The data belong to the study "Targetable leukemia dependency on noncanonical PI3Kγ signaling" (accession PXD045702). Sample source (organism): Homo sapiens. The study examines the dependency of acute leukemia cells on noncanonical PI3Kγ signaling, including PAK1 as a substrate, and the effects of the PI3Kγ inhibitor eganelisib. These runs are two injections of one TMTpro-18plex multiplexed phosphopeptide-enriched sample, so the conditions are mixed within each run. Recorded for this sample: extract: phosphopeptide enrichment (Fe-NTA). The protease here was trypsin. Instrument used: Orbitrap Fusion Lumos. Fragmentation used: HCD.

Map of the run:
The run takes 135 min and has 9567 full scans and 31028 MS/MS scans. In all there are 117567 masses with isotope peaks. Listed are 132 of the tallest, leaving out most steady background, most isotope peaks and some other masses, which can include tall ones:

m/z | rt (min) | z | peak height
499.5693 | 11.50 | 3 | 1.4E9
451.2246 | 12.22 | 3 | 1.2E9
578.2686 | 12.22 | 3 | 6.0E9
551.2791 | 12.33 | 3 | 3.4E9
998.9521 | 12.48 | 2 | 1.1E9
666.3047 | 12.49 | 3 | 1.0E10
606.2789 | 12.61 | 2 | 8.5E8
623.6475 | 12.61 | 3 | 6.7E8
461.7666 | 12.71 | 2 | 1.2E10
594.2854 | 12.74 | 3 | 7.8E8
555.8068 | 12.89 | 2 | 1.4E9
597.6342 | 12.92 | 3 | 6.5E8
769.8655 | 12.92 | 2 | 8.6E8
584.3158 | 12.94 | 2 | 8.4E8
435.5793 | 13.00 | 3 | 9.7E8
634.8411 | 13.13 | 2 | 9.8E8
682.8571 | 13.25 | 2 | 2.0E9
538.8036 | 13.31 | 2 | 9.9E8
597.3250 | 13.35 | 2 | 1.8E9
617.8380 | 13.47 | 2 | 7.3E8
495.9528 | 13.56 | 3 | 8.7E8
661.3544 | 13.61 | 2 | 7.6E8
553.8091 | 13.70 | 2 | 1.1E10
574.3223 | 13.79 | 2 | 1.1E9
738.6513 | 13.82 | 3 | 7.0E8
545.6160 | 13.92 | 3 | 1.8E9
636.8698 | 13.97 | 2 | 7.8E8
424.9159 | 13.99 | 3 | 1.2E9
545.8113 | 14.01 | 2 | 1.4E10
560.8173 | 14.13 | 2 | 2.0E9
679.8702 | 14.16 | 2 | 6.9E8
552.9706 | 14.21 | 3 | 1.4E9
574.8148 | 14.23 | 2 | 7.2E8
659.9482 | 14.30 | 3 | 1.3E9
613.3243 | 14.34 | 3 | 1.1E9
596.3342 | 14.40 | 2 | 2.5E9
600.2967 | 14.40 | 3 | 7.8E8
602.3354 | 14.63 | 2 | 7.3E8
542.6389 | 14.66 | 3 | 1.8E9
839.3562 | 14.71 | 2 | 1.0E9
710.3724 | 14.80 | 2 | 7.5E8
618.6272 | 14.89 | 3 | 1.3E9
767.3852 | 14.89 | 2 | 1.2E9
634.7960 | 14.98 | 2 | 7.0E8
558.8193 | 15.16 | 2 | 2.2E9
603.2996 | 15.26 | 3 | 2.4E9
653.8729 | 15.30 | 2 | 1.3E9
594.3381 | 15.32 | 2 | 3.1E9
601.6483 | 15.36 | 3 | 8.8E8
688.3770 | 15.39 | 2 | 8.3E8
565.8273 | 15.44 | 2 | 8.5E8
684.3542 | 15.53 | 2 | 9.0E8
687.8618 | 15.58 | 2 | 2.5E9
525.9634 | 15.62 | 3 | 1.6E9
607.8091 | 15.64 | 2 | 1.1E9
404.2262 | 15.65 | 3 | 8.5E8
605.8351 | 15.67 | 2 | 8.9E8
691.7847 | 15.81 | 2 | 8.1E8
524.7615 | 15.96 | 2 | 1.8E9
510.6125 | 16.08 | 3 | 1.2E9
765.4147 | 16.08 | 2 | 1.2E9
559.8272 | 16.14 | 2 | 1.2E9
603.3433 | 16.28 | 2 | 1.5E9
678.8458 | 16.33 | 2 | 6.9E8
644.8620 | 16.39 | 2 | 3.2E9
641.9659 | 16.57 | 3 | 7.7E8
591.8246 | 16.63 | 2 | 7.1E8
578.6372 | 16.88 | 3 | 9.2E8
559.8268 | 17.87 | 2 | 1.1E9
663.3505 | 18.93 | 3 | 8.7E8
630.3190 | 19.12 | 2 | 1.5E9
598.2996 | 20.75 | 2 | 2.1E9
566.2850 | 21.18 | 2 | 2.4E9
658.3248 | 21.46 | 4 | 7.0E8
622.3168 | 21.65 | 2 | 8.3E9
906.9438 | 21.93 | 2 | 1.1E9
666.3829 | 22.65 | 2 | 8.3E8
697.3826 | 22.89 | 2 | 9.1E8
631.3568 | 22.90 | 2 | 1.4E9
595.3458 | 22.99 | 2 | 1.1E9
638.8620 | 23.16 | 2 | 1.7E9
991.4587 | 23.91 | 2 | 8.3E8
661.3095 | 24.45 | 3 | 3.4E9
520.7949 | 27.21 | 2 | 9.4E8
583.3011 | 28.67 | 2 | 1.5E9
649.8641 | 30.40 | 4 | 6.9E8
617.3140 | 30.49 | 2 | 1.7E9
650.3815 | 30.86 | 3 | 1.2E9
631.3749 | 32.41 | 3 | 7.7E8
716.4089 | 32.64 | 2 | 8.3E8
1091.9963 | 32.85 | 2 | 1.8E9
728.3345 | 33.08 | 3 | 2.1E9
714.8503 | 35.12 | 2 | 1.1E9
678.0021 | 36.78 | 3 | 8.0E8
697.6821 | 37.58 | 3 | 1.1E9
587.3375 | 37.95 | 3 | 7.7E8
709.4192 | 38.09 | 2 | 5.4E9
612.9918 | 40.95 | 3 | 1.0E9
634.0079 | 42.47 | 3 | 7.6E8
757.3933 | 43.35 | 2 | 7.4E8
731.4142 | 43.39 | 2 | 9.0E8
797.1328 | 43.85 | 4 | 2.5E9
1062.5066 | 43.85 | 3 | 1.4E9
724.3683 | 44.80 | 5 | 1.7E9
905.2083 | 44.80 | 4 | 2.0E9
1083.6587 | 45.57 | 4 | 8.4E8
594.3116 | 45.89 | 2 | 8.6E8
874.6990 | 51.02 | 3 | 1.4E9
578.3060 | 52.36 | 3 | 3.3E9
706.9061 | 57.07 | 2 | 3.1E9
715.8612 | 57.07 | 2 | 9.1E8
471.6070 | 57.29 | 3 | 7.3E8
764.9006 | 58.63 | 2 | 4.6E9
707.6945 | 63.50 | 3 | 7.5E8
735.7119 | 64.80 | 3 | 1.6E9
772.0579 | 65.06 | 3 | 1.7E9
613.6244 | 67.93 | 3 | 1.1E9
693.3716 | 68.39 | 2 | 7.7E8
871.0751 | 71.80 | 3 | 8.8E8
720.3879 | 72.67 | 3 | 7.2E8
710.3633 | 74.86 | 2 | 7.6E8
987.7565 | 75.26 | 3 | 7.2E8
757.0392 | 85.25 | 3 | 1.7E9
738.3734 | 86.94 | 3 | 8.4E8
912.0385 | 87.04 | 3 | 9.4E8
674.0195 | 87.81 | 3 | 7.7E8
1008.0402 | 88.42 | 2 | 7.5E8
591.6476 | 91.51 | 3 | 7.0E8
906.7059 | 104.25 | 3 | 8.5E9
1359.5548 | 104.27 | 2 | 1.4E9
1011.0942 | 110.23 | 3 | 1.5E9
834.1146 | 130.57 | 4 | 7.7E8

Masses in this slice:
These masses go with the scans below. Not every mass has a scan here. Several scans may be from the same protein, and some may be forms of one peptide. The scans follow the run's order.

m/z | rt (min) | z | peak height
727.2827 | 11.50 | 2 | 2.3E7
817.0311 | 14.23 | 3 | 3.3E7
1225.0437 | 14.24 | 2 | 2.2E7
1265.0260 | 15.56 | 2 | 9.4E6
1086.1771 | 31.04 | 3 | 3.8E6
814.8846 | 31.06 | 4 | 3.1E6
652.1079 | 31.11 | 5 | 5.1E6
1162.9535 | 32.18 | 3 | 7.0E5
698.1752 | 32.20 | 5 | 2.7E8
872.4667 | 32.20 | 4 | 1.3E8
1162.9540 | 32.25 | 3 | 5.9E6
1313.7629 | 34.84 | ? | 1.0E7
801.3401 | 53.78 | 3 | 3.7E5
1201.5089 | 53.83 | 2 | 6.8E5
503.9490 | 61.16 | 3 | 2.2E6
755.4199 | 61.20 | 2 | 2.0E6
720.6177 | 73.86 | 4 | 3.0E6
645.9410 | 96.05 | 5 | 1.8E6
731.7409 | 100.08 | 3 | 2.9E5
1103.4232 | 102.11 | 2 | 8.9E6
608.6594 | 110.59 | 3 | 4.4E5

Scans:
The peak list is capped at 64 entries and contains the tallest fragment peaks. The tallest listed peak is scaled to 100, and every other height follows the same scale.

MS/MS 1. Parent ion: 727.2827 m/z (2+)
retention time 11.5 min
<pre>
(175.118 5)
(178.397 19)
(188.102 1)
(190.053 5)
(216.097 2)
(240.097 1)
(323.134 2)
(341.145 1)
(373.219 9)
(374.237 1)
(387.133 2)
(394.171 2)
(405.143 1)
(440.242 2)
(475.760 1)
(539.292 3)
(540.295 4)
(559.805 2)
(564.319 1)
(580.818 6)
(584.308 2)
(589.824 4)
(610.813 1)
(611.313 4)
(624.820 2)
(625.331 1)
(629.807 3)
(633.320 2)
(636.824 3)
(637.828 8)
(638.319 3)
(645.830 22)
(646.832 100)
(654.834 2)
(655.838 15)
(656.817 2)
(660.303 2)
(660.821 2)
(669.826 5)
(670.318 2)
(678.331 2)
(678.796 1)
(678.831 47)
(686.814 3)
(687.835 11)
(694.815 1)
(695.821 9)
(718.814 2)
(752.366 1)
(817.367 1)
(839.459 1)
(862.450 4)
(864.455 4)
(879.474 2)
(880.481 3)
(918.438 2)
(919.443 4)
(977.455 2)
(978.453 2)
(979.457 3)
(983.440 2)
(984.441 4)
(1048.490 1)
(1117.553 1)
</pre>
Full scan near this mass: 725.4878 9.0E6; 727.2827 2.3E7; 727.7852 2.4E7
Fragment matches: no ion series assigned
Top hit: no confident match

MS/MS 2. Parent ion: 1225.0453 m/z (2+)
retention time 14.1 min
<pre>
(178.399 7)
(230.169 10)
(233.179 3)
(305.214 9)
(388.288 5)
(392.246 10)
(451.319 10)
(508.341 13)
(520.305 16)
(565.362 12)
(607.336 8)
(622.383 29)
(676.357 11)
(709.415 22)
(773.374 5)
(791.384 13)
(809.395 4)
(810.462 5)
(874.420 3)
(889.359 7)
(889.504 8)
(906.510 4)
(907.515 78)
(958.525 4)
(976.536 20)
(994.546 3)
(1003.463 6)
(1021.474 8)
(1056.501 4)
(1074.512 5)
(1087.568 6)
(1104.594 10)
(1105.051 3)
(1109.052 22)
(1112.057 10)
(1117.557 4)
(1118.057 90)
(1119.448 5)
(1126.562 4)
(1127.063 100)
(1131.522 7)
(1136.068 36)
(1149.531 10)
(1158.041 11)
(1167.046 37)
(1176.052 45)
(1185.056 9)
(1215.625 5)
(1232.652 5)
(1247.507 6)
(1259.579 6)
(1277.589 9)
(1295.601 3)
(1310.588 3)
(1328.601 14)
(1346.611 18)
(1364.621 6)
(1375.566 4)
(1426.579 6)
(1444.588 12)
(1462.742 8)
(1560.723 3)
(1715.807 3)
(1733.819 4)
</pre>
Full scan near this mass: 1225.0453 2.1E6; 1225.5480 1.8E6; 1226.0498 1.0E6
Fragment matches: 451.319 [y1] | 508.341 [y2] | 565.362 [y3] | 622.383 [y4] | 709.415 [y5] | 810.462 [y6] | 907.515 [y7] | 1074.512 [y8] | 1560.723 [y12] | 392.246 [b1] | 520.305 [b2] | 607.336 [b3] | 889.359 [b5] | 1119.448 [b7] | 1247.507 [b8] | 1375.566 [b9] | 889.504 [y7-H2O] | 976.536 [y8-H3PO4] | 1056.501 [y8-H2O] | 1104.594 [y9-H3PO4] | 1232.652 [y10-H3PO4] | 1462.742 [y12-H3PO4] | 676.357 [b4-H3PO4] | 791.384 [b5-H3PO4] | 1021.474 [b7-H3PO4] | 1149.531 [b8-H3PO4] | 1277.589 [b9-H3PO4] | 1444.588 [b10-H3PO4] | 1176.052 [p-H3PO4++] | 305.214 [intact tag]
Top hit: [TMTpro]-SQSS[Phospho]DTEQQS[Phospho]PTSGGGK[TMTpro] (0.95)

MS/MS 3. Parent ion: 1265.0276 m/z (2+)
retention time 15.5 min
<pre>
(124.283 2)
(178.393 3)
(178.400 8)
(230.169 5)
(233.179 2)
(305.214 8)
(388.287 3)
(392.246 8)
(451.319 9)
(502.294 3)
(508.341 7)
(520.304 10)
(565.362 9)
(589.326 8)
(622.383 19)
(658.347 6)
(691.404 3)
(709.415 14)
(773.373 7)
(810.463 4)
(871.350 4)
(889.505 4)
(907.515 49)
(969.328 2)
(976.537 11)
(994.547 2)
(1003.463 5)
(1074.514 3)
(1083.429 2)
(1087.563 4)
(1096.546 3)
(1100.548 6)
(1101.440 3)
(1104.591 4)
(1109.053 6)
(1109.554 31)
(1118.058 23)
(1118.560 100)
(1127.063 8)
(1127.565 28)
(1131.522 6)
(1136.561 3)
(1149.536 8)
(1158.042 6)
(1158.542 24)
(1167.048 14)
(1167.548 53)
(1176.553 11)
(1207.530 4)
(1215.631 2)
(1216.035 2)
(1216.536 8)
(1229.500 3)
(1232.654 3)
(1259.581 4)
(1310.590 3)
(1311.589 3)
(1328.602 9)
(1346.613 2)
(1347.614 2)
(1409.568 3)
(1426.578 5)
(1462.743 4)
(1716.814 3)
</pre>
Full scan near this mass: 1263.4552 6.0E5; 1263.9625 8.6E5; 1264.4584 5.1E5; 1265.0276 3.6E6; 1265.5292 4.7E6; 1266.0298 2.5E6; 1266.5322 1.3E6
Against scan 2, the neutral mass is about 79.96 Da heavier. Shared peaks include that scan's y1, y2, y3, y4, y5, y6, y7 and y8. Shifted by that mass: that scan's b5 to 969.328.
Fragment matches: 451.319 [y1] | 508.341 [y2] | 565.362 [y3] | 622.383 [y4] | 709.415 [y5] | 810.463 [y6] | 907.515 [y7] | 1074.514 [y8] | 392.246 [b1] | 520.304 [b2] | 969.328 [b5] | 691.404 [y5-H2O] | 889.505 [y7-H2O] | 976.537 [y8-H3PO4] | 1104.591 [y9-H3PO4] | 1232.654 [y10-H3PO4] | 1462.743 [y12-H3PO4] | 502.294 [b2-H2O] | 589.326 [b3-H3PO4] | 871.350 [b5-H3PO4] | 1101.440 [b7-H3PO4] | 1229.500 [b8-H3PO4] | 1216.035 [p-H3PO4++] | 305.214 [intact tag]
Top hit: [TMTpro]-SQS[Phospho]S[Phospho]DTEQQS[Phospho]PTSGGGK[TMTpro] (0.98)

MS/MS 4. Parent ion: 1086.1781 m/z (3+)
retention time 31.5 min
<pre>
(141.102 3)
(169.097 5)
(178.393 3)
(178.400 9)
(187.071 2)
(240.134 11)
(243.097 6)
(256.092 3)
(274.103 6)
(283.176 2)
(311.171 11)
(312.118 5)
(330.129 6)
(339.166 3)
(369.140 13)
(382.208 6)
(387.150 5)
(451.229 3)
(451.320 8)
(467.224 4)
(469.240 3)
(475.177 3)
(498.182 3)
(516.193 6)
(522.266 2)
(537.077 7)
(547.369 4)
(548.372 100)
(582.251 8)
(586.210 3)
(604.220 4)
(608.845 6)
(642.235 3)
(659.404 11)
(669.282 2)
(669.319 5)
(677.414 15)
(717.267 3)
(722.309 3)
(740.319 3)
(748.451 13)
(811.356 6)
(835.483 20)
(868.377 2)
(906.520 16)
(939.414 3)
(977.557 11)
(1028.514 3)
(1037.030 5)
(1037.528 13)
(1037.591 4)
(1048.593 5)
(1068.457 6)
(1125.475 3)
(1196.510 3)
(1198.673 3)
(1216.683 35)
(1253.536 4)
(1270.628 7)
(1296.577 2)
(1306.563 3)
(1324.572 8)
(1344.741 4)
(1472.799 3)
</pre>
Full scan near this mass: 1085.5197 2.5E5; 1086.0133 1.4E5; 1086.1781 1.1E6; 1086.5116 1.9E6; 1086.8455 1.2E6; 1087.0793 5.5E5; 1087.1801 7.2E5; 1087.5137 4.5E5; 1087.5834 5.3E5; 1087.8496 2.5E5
Fragment matches: 451.320 [y1] | 548.372 [y2] | 677.414 [y3] | 748.451 [y4] | 835.483 [y5] | 906.520 [y6] | 977.557 [y7] | 1048.593 [y8] | 1216.683 [y10] | 608.845 [y10++] | 1344.741 [y12] | 1472.799 [y14] | 1037.528 [y21++] | 1270.628 [y26++] | 243.097 [b2] | 330.129 [b3] | 387.150 [b4] | 516.193 [b5] | 717.267 [b8] | 659.404 [y3-H2O] | 1198.673 [y10-H2O] | 1028.514 [y21-H2O++] | 312.118 [b3-H2O] | 369.140 [b4-H2O] | 498.182 [b5-H2O] | 642.235 [b7-H2O] | 141.102 [internal AP-CO] | 169.097 [internal AP] | 187.071 [internal GE] | 240.134 [internal APA] | 256.092 [internal ESG-H2O] | 274.103 [internal ESG] | 311.171 [internal APAA] | 339.166 [internal PPGS] | 382.208 [internal PAAAA] | 467.224 [internal PPGSQ] | 469.240 [internal PAAAAS] | 582.251 [internal PPGSQD]
Top hit: [Acetyl]-AESGESGGPPGSQDSAAGAEGAGAPAAAASAEPK[TMTpro] (0.99)

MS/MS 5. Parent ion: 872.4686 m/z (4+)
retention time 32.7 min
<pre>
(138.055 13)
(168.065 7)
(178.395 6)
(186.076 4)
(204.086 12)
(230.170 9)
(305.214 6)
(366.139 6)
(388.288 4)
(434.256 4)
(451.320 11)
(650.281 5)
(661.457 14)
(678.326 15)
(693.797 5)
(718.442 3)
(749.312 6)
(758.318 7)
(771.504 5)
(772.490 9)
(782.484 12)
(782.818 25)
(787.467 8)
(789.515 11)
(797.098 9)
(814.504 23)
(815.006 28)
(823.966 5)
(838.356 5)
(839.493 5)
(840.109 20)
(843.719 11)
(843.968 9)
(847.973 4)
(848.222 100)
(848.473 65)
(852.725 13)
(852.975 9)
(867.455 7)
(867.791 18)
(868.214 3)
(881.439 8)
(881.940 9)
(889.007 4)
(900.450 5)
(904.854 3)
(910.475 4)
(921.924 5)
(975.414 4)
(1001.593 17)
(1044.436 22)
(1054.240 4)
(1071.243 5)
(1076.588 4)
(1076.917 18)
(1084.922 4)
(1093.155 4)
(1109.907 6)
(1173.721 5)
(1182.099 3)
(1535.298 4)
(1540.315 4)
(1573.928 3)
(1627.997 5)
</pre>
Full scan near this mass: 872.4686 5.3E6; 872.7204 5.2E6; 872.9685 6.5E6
Fragment matches: 451.320 [y1] | 661.457 [y3] | 789.515 [y4] | 1001.593 [y6] | 1627.997 [y9] | 814.504 [y9++] | 782.484 [y13+++] | 434.256 [b1] | 678.326 [b3] | 838.356 [b4] | 975.414 [b5] | 771.504 [y4-H2O] | 772.490 [y4-NH3] | 1044.436 [b6-H3PO4] | 881.439 [b10-H3PO4++] | 847.973 [p-H3PO4++++] | 868.214 [p-NH3++++] | 718.442 [internal PTSK[TMTpro]] | 839.493 [internal PPK[TMTpro]PD] | 305.214 [intact tag] | 782.818 [y13+++ isotope] | 815.006 [y9++ isotope] | 881.940 [b10-H3PO4++ isotope]
Top hit: [TMTpro]-EEDC[Carbamidomethyl]HS[Phospho]PTSK[TMTpro]PPK[TMTpro]PDQPLK[TMTpro] (0.90)

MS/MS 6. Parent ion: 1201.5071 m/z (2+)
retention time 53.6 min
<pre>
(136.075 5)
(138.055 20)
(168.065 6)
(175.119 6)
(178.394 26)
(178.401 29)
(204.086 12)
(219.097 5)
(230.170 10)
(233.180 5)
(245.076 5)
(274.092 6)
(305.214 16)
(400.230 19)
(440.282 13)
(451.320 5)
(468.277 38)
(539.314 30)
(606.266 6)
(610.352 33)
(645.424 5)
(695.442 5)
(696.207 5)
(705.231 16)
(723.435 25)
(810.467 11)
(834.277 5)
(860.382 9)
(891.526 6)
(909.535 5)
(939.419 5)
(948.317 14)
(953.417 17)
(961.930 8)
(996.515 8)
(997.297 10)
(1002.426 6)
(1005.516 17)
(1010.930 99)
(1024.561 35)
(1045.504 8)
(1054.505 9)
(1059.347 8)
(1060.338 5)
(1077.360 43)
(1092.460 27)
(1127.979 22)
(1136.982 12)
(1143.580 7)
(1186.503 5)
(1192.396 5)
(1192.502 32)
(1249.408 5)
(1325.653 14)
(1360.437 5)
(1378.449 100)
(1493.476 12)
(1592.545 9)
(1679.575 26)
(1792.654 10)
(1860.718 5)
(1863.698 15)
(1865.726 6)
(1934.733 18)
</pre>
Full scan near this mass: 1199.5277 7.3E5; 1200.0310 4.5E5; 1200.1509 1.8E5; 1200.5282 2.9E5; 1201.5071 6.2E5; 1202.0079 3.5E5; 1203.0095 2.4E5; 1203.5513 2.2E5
Fragment matches: 219.097 [y2] | 705.231 [y6] | 834.277 [y7] | 948.317 [y8] | 1077.360 [y9] | 1192.396 [y10] | 1378.449 [y12] | 1493.476 [y13] | 1592.545 [y14] | 1679.575 [y15] | 1792.654 [y16] | 1863.698 [y17] | 1934.733 [y18] | 468.277 [b1] | 539.314 [b2] | 610.352 [b3] | 723.435 [b4] | 810.467 [b5] | 909.535 [b6] | 1024.561 [b7] | 1325.653 [b10] | 1059.347 [y9-H2O] | 1060.338 [y9-NH3] | 1360.437 [y12-H2O] | 891.526 [b6-H2O] | 440.282 [a1] | 695.442 [a4] | 1192.502 [p-H2O++] | 245.076 [internal ED] | 136.075 [immonium Y] | 305.214 [intact tag]
Top hit: [TMTpro]-YAALSVDGEDENEGEDYAE, carrying a sodium ion in place of a proton (+21.982 Da) at an undetermined site (0.90)

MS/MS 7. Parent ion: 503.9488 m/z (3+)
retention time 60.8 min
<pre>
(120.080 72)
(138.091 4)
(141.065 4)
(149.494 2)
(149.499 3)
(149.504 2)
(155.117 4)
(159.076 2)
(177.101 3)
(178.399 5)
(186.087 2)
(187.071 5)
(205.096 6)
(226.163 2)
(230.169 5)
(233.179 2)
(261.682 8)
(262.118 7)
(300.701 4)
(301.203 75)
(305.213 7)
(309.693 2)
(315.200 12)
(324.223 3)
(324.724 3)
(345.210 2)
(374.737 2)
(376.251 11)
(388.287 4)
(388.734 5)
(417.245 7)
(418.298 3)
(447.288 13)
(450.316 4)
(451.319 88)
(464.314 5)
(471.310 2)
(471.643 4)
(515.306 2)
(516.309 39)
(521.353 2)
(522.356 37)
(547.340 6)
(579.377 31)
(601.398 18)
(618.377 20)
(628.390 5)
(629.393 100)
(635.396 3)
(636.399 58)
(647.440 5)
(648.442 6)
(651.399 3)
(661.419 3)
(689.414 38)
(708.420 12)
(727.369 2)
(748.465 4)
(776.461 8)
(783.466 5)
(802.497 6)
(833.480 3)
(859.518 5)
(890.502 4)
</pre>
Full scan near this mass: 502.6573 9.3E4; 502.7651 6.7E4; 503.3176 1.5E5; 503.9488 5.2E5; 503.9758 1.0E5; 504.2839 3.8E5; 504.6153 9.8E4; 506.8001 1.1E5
Fragment matches: 451.319 [y1] | 226.163 [y1++] | 522.356 [y2] | 261.682 [y2++] | 579.377 [y3] | 636.399 [y4] | 783.466 [y5] | 376.251 [b1] | 447.288 [b2] | 727.369 [b4] | 516.309 [b3-H3PO4] | 629.393 [b4-H3PO4] | 776.461 [b5-H3PO4] | 833.480 [b6-H3PO4] | 890.502 [b7-H3PO4] | 177.101 [internal FG-CO] | 186.087 [internal GGA] | 205.096 [internal FG] | 262.118 [internal FGG] | 120.080 [immonium F] | 305.213 [intact tag]
Top hit: [TMTpro]-AAS[Phospho]IFGGAK[TMTpro] (0.99)

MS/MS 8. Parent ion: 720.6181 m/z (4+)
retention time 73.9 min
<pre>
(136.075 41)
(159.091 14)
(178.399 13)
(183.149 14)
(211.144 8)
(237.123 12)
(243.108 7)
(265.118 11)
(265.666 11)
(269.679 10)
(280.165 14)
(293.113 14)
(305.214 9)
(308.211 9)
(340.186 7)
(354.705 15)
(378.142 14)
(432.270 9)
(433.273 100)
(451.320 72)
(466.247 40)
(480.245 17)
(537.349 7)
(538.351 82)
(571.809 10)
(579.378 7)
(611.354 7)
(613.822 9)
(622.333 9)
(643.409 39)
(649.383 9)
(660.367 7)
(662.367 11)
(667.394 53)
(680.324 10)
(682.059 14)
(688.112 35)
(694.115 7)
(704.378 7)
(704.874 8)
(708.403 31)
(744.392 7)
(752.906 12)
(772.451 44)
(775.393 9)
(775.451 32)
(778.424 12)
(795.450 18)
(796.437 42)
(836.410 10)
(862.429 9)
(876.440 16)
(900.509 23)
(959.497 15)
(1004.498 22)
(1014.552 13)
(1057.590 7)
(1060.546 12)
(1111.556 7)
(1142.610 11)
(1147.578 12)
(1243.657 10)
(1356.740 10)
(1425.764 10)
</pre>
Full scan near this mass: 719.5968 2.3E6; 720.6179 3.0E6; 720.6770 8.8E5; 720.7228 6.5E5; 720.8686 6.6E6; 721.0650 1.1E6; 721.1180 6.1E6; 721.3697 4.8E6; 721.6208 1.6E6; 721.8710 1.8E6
Fragment matches: 451.320 [y1] | 611.354 [y2] | 708.403 [y3] | 354.705 [y3++] | 836.410 [b11++] | 159.091 [immonium W] | 305.214 [intact tag]
Top hit: [TMTpro]-LNHRPS[Phospho]EPELNLNSWPC[Carbamidomethyl]K[TMTpro] (0.30); else [TMTpro]-LNHRPSEPELNLNS[Phospho]WPC[Carbamidomethyl]K[TMTpro] (0.30); else something else (0.40)

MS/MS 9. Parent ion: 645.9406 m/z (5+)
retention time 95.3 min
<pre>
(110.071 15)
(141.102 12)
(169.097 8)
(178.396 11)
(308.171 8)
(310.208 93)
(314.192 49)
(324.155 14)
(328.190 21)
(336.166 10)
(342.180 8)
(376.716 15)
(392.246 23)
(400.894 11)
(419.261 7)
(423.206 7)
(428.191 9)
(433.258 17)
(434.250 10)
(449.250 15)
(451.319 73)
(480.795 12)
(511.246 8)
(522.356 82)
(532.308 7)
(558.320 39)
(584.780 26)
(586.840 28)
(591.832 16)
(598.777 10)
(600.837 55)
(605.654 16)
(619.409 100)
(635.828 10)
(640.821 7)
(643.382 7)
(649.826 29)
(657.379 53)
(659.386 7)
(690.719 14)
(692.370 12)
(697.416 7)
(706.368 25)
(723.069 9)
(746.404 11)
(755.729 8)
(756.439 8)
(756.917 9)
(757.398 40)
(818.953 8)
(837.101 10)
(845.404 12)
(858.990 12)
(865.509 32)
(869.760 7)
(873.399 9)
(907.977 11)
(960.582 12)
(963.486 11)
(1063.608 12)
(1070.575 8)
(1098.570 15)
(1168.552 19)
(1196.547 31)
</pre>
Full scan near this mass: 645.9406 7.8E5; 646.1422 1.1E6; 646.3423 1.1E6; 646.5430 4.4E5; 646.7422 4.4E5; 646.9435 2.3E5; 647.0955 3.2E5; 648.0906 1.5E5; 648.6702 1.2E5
Fragment matches: 451.319 [y1] | 522.356 [y2] | 619.409 [y3] | 310.208 [y3++] | 960.582 [y6] | 480.795 [y6++] | 746.404 [y10++] | 907.977 [y13++] | 605.654 [y13+++] | 392.246 [b1] | 963.486 [b6] | 649.826 [b9++] | 706.368 [b10++] | 869.760 [b20+++] | 697.416 [y10-H3PO4++] | 858.990 [y13-H3PO4++] | 558.320 [b3-H3PO4] | 865.509 [b6-H3PO4] | 1063.608 [b8-H3PO4] | 600.837 [b9-H3PO4++] | 640.821 [b9-H2O++] | 657.379 [b10-H3PO4++] | 818.953 [b13-H3PO4++] | 141.102 [internal PA-CO] | 169.097 [internal PA] | 324.155 [internal PPE] | 336.166 [internal PTH] | 342.180 [internal PPF] | 449.250 [internal LPTH] | 659.386 [internal PLPTHI] | 110.071 [immonium H]
Top hit: [TMTpro]-SPS[Phospho]PPLPTHIPPEPPRT[Phospho]PPFPAK[TMTpro] (0.98)

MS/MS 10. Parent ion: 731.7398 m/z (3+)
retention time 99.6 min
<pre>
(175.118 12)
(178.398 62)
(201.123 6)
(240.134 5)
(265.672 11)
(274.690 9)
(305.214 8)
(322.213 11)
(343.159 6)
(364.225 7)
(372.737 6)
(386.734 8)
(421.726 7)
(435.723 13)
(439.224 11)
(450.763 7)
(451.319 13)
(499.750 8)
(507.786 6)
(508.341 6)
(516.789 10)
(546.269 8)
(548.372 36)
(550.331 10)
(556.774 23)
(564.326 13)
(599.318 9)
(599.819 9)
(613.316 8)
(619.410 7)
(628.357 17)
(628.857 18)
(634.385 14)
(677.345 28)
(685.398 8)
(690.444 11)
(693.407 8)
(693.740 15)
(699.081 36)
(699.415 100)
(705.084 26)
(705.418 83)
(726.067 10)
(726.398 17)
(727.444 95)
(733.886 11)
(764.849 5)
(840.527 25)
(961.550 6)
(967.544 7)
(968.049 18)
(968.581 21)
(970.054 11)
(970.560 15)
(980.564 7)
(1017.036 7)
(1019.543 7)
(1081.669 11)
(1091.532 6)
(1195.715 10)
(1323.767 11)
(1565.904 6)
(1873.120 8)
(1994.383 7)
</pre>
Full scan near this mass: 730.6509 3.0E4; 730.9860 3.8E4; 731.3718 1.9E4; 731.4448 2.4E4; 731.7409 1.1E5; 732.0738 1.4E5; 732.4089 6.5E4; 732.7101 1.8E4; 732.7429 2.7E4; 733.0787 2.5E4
Fragment matches: 175.118 [y1] | 727.444 [y7] | 364.225 [y7++] | 840.527 [y8] | 968.581 [y9] | 1081.669 [y10] | 1195.715 [y11] | 1323.767 [y12] | 1565.904 [y14] | 435.723 [b4++] | 499.750 [b5++] | 556.774 [b6++] | 613.316 [b7++] | 677.345 [b8++] | 733.886 [b9++] | 265.672 [b2-H3PO4++] | 322.213 [b3-H3PO4++] | 386.734 [b4-H3PO4++] | 450.763 [b5-H3PO4++] | 507.786 [b6-H3PO4++] | 564.326 [b7-H3PO4++] | 628.357 [b8-H3PO4++] | 699.081 [p-H3PO4+++] | 726.067 [p-NH3+++] | 240.134 [internal PAA] | 305.214 [intact tag] | 628.857 [b8-H3PO4++ isotope] | 726.398 [p-NH3+++ isotope]
Top hit: [TMTpro]-RS[Phospho]LEQNIQLPAALLSR (0.99)

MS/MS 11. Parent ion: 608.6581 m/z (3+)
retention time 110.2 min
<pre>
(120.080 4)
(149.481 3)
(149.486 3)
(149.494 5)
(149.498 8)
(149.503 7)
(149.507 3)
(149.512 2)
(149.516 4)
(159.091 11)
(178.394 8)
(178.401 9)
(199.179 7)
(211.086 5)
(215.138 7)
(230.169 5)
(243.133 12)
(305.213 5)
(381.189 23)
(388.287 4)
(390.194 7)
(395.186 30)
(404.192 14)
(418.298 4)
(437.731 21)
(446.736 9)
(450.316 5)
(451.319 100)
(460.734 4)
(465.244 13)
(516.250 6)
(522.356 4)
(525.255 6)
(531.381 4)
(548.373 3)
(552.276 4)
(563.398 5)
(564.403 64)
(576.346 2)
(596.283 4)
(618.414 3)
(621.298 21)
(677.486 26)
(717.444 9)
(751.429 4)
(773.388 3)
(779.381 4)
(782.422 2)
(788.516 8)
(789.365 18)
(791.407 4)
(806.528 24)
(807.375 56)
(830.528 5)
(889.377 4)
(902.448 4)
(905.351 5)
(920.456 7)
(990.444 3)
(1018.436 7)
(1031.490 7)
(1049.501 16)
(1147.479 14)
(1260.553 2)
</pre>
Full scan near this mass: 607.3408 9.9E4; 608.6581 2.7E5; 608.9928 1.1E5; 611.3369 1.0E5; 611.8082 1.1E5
Fragment matches: 451.319 [y1] | 564.403 [y2] | 677.486 [y3] | 806.528 [y4] | 465.244 [b1] | 552.276 [b2] | 905.351 [b4] | 1018.436 [b5] | 1147.479 [b6] | 1260.553 [b7] | 788.516 [y4-H2O] | 621.298 [b3-H3PO4] | 807.375 [b4-H3PO4] | 920.456 [b5-H3PO4] | 1049.501 [b6-H3PO4] | 990.444 [a5] | 215.138 [internal IE-CO] | 243.133 [internal IE] | 159.091 [immonium W] | 305.213 [intact tag]
Top hit: [TMTpro]-C[Carbamidomethyl]SS[Phospho]WIELIK[TMTpro] (0.98)

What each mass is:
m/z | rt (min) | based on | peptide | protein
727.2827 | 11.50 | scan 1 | no label | -
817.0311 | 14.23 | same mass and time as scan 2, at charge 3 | [TMTpro]-SQSS[Phospho]DTEQQS[Phospho]PTSGGGK[TMTpro] | EIF4B
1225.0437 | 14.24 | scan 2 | [TMTpro]-SQSS[Phospho]DTEQQS[Phospho]PTSGGGK[TMTpro] | EIF4B
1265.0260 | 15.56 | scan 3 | [TMTpro]-SQS[Phospho]S[Phospho]DTEQQS[Phospho]PTSGGGK[TMTpro] | EIF4B
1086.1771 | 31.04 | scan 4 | [Acetyl]-AESGESGGPPGSQDSAAGAEGAGAPAAAASAEPK[TMTpro] | UBQLN1
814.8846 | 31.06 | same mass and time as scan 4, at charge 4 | [Acetyl]-AESGESGGPPGSQDSAAGAEGAGAPAAAASAEPK[TMTpro] | UBQLN1
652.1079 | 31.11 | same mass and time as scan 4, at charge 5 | [Acetyl]-AESGESGGPPGSQDSAAGAEGAGAPAAAASAEPK[TMTpro] | UBQLN1
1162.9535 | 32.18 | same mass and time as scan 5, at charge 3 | [TMTpro]-EEDC[Carbamidomethyl]HS[Phospho]PTSK[TMTpro]PPK[TMTpro]PDQPLK[TMTpro] | EIF4B
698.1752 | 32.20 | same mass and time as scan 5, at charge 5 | [TMTpro]-EEDC[Carbamidomethyl]HS[Phospho]PTSK[TMTpro]PPK[TMTpro]PDQPLK[TMTpro] | EIF4B
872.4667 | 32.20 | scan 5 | [TMTpro]-EEDC[Carbamidomethyl]HS[Phospho]PTSK[TMTpro]PPK[TMTpro]PDQPLK[TMTpro] | EIF4B
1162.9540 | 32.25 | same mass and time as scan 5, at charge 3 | [TMTpro]-EEDC[Carbamidomethyl]HS[Phospho]PTSK[TMTpro]PPK[TMTpro]PDQPLK[TMTpro] | EIF4B
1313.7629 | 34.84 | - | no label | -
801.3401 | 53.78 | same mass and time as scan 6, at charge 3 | [TMTpro]-YAALSVDGEDENEGEDYAE and a sodium ion in place of a proton (+21.982 Da), position not fixed by the fragments | EIF4B
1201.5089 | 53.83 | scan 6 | [TMTpro]-YAALSVDGEDENEGEDYAE and a sodium ion in place of a proton (+21.982 Da), position not fixed by the fragments | EIF4B
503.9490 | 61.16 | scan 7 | [TMTpro]-AAS[Phospho]IFGGAK[TMTpro] | EIF4B
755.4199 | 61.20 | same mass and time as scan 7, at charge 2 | [TMTpro]-AAS[Phospho]IFGGAK[TMTpro] | EIF4B
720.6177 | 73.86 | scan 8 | [TMTpro]-LNHRPS[Phospho]EPELNLNSWPC[Carbamidomethyl]K[TMTpro] (only a guess) | PHACTR4, if the peptide is right
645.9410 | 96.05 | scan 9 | [TMTpro]-SPS[Phospho]PPLPTHIPPEPPRT[Phospho]PPFPAK[TMTpro] | PHACTR4
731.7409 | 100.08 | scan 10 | [TMTpro]-RS[Phospho]LEQNIQLPAALLSR | MCM7
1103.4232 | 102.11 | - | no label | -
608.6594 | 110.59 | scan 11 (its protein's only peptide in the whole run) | [TMTpro]-C[Carbamidomethyl]SS[Phospho]WIELIK[TMTpro] | C2CD5 (or a close relative) (rests on one peptide)

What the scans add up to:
- Scans 2, 3, 5, 6 and 7: 4 peptides of Eukaryotic translation initiation factor 4B (EIF4B, P23588). These scans cover residues 357-365, 454-472, 495-511 and 593-611 of its 611 residues.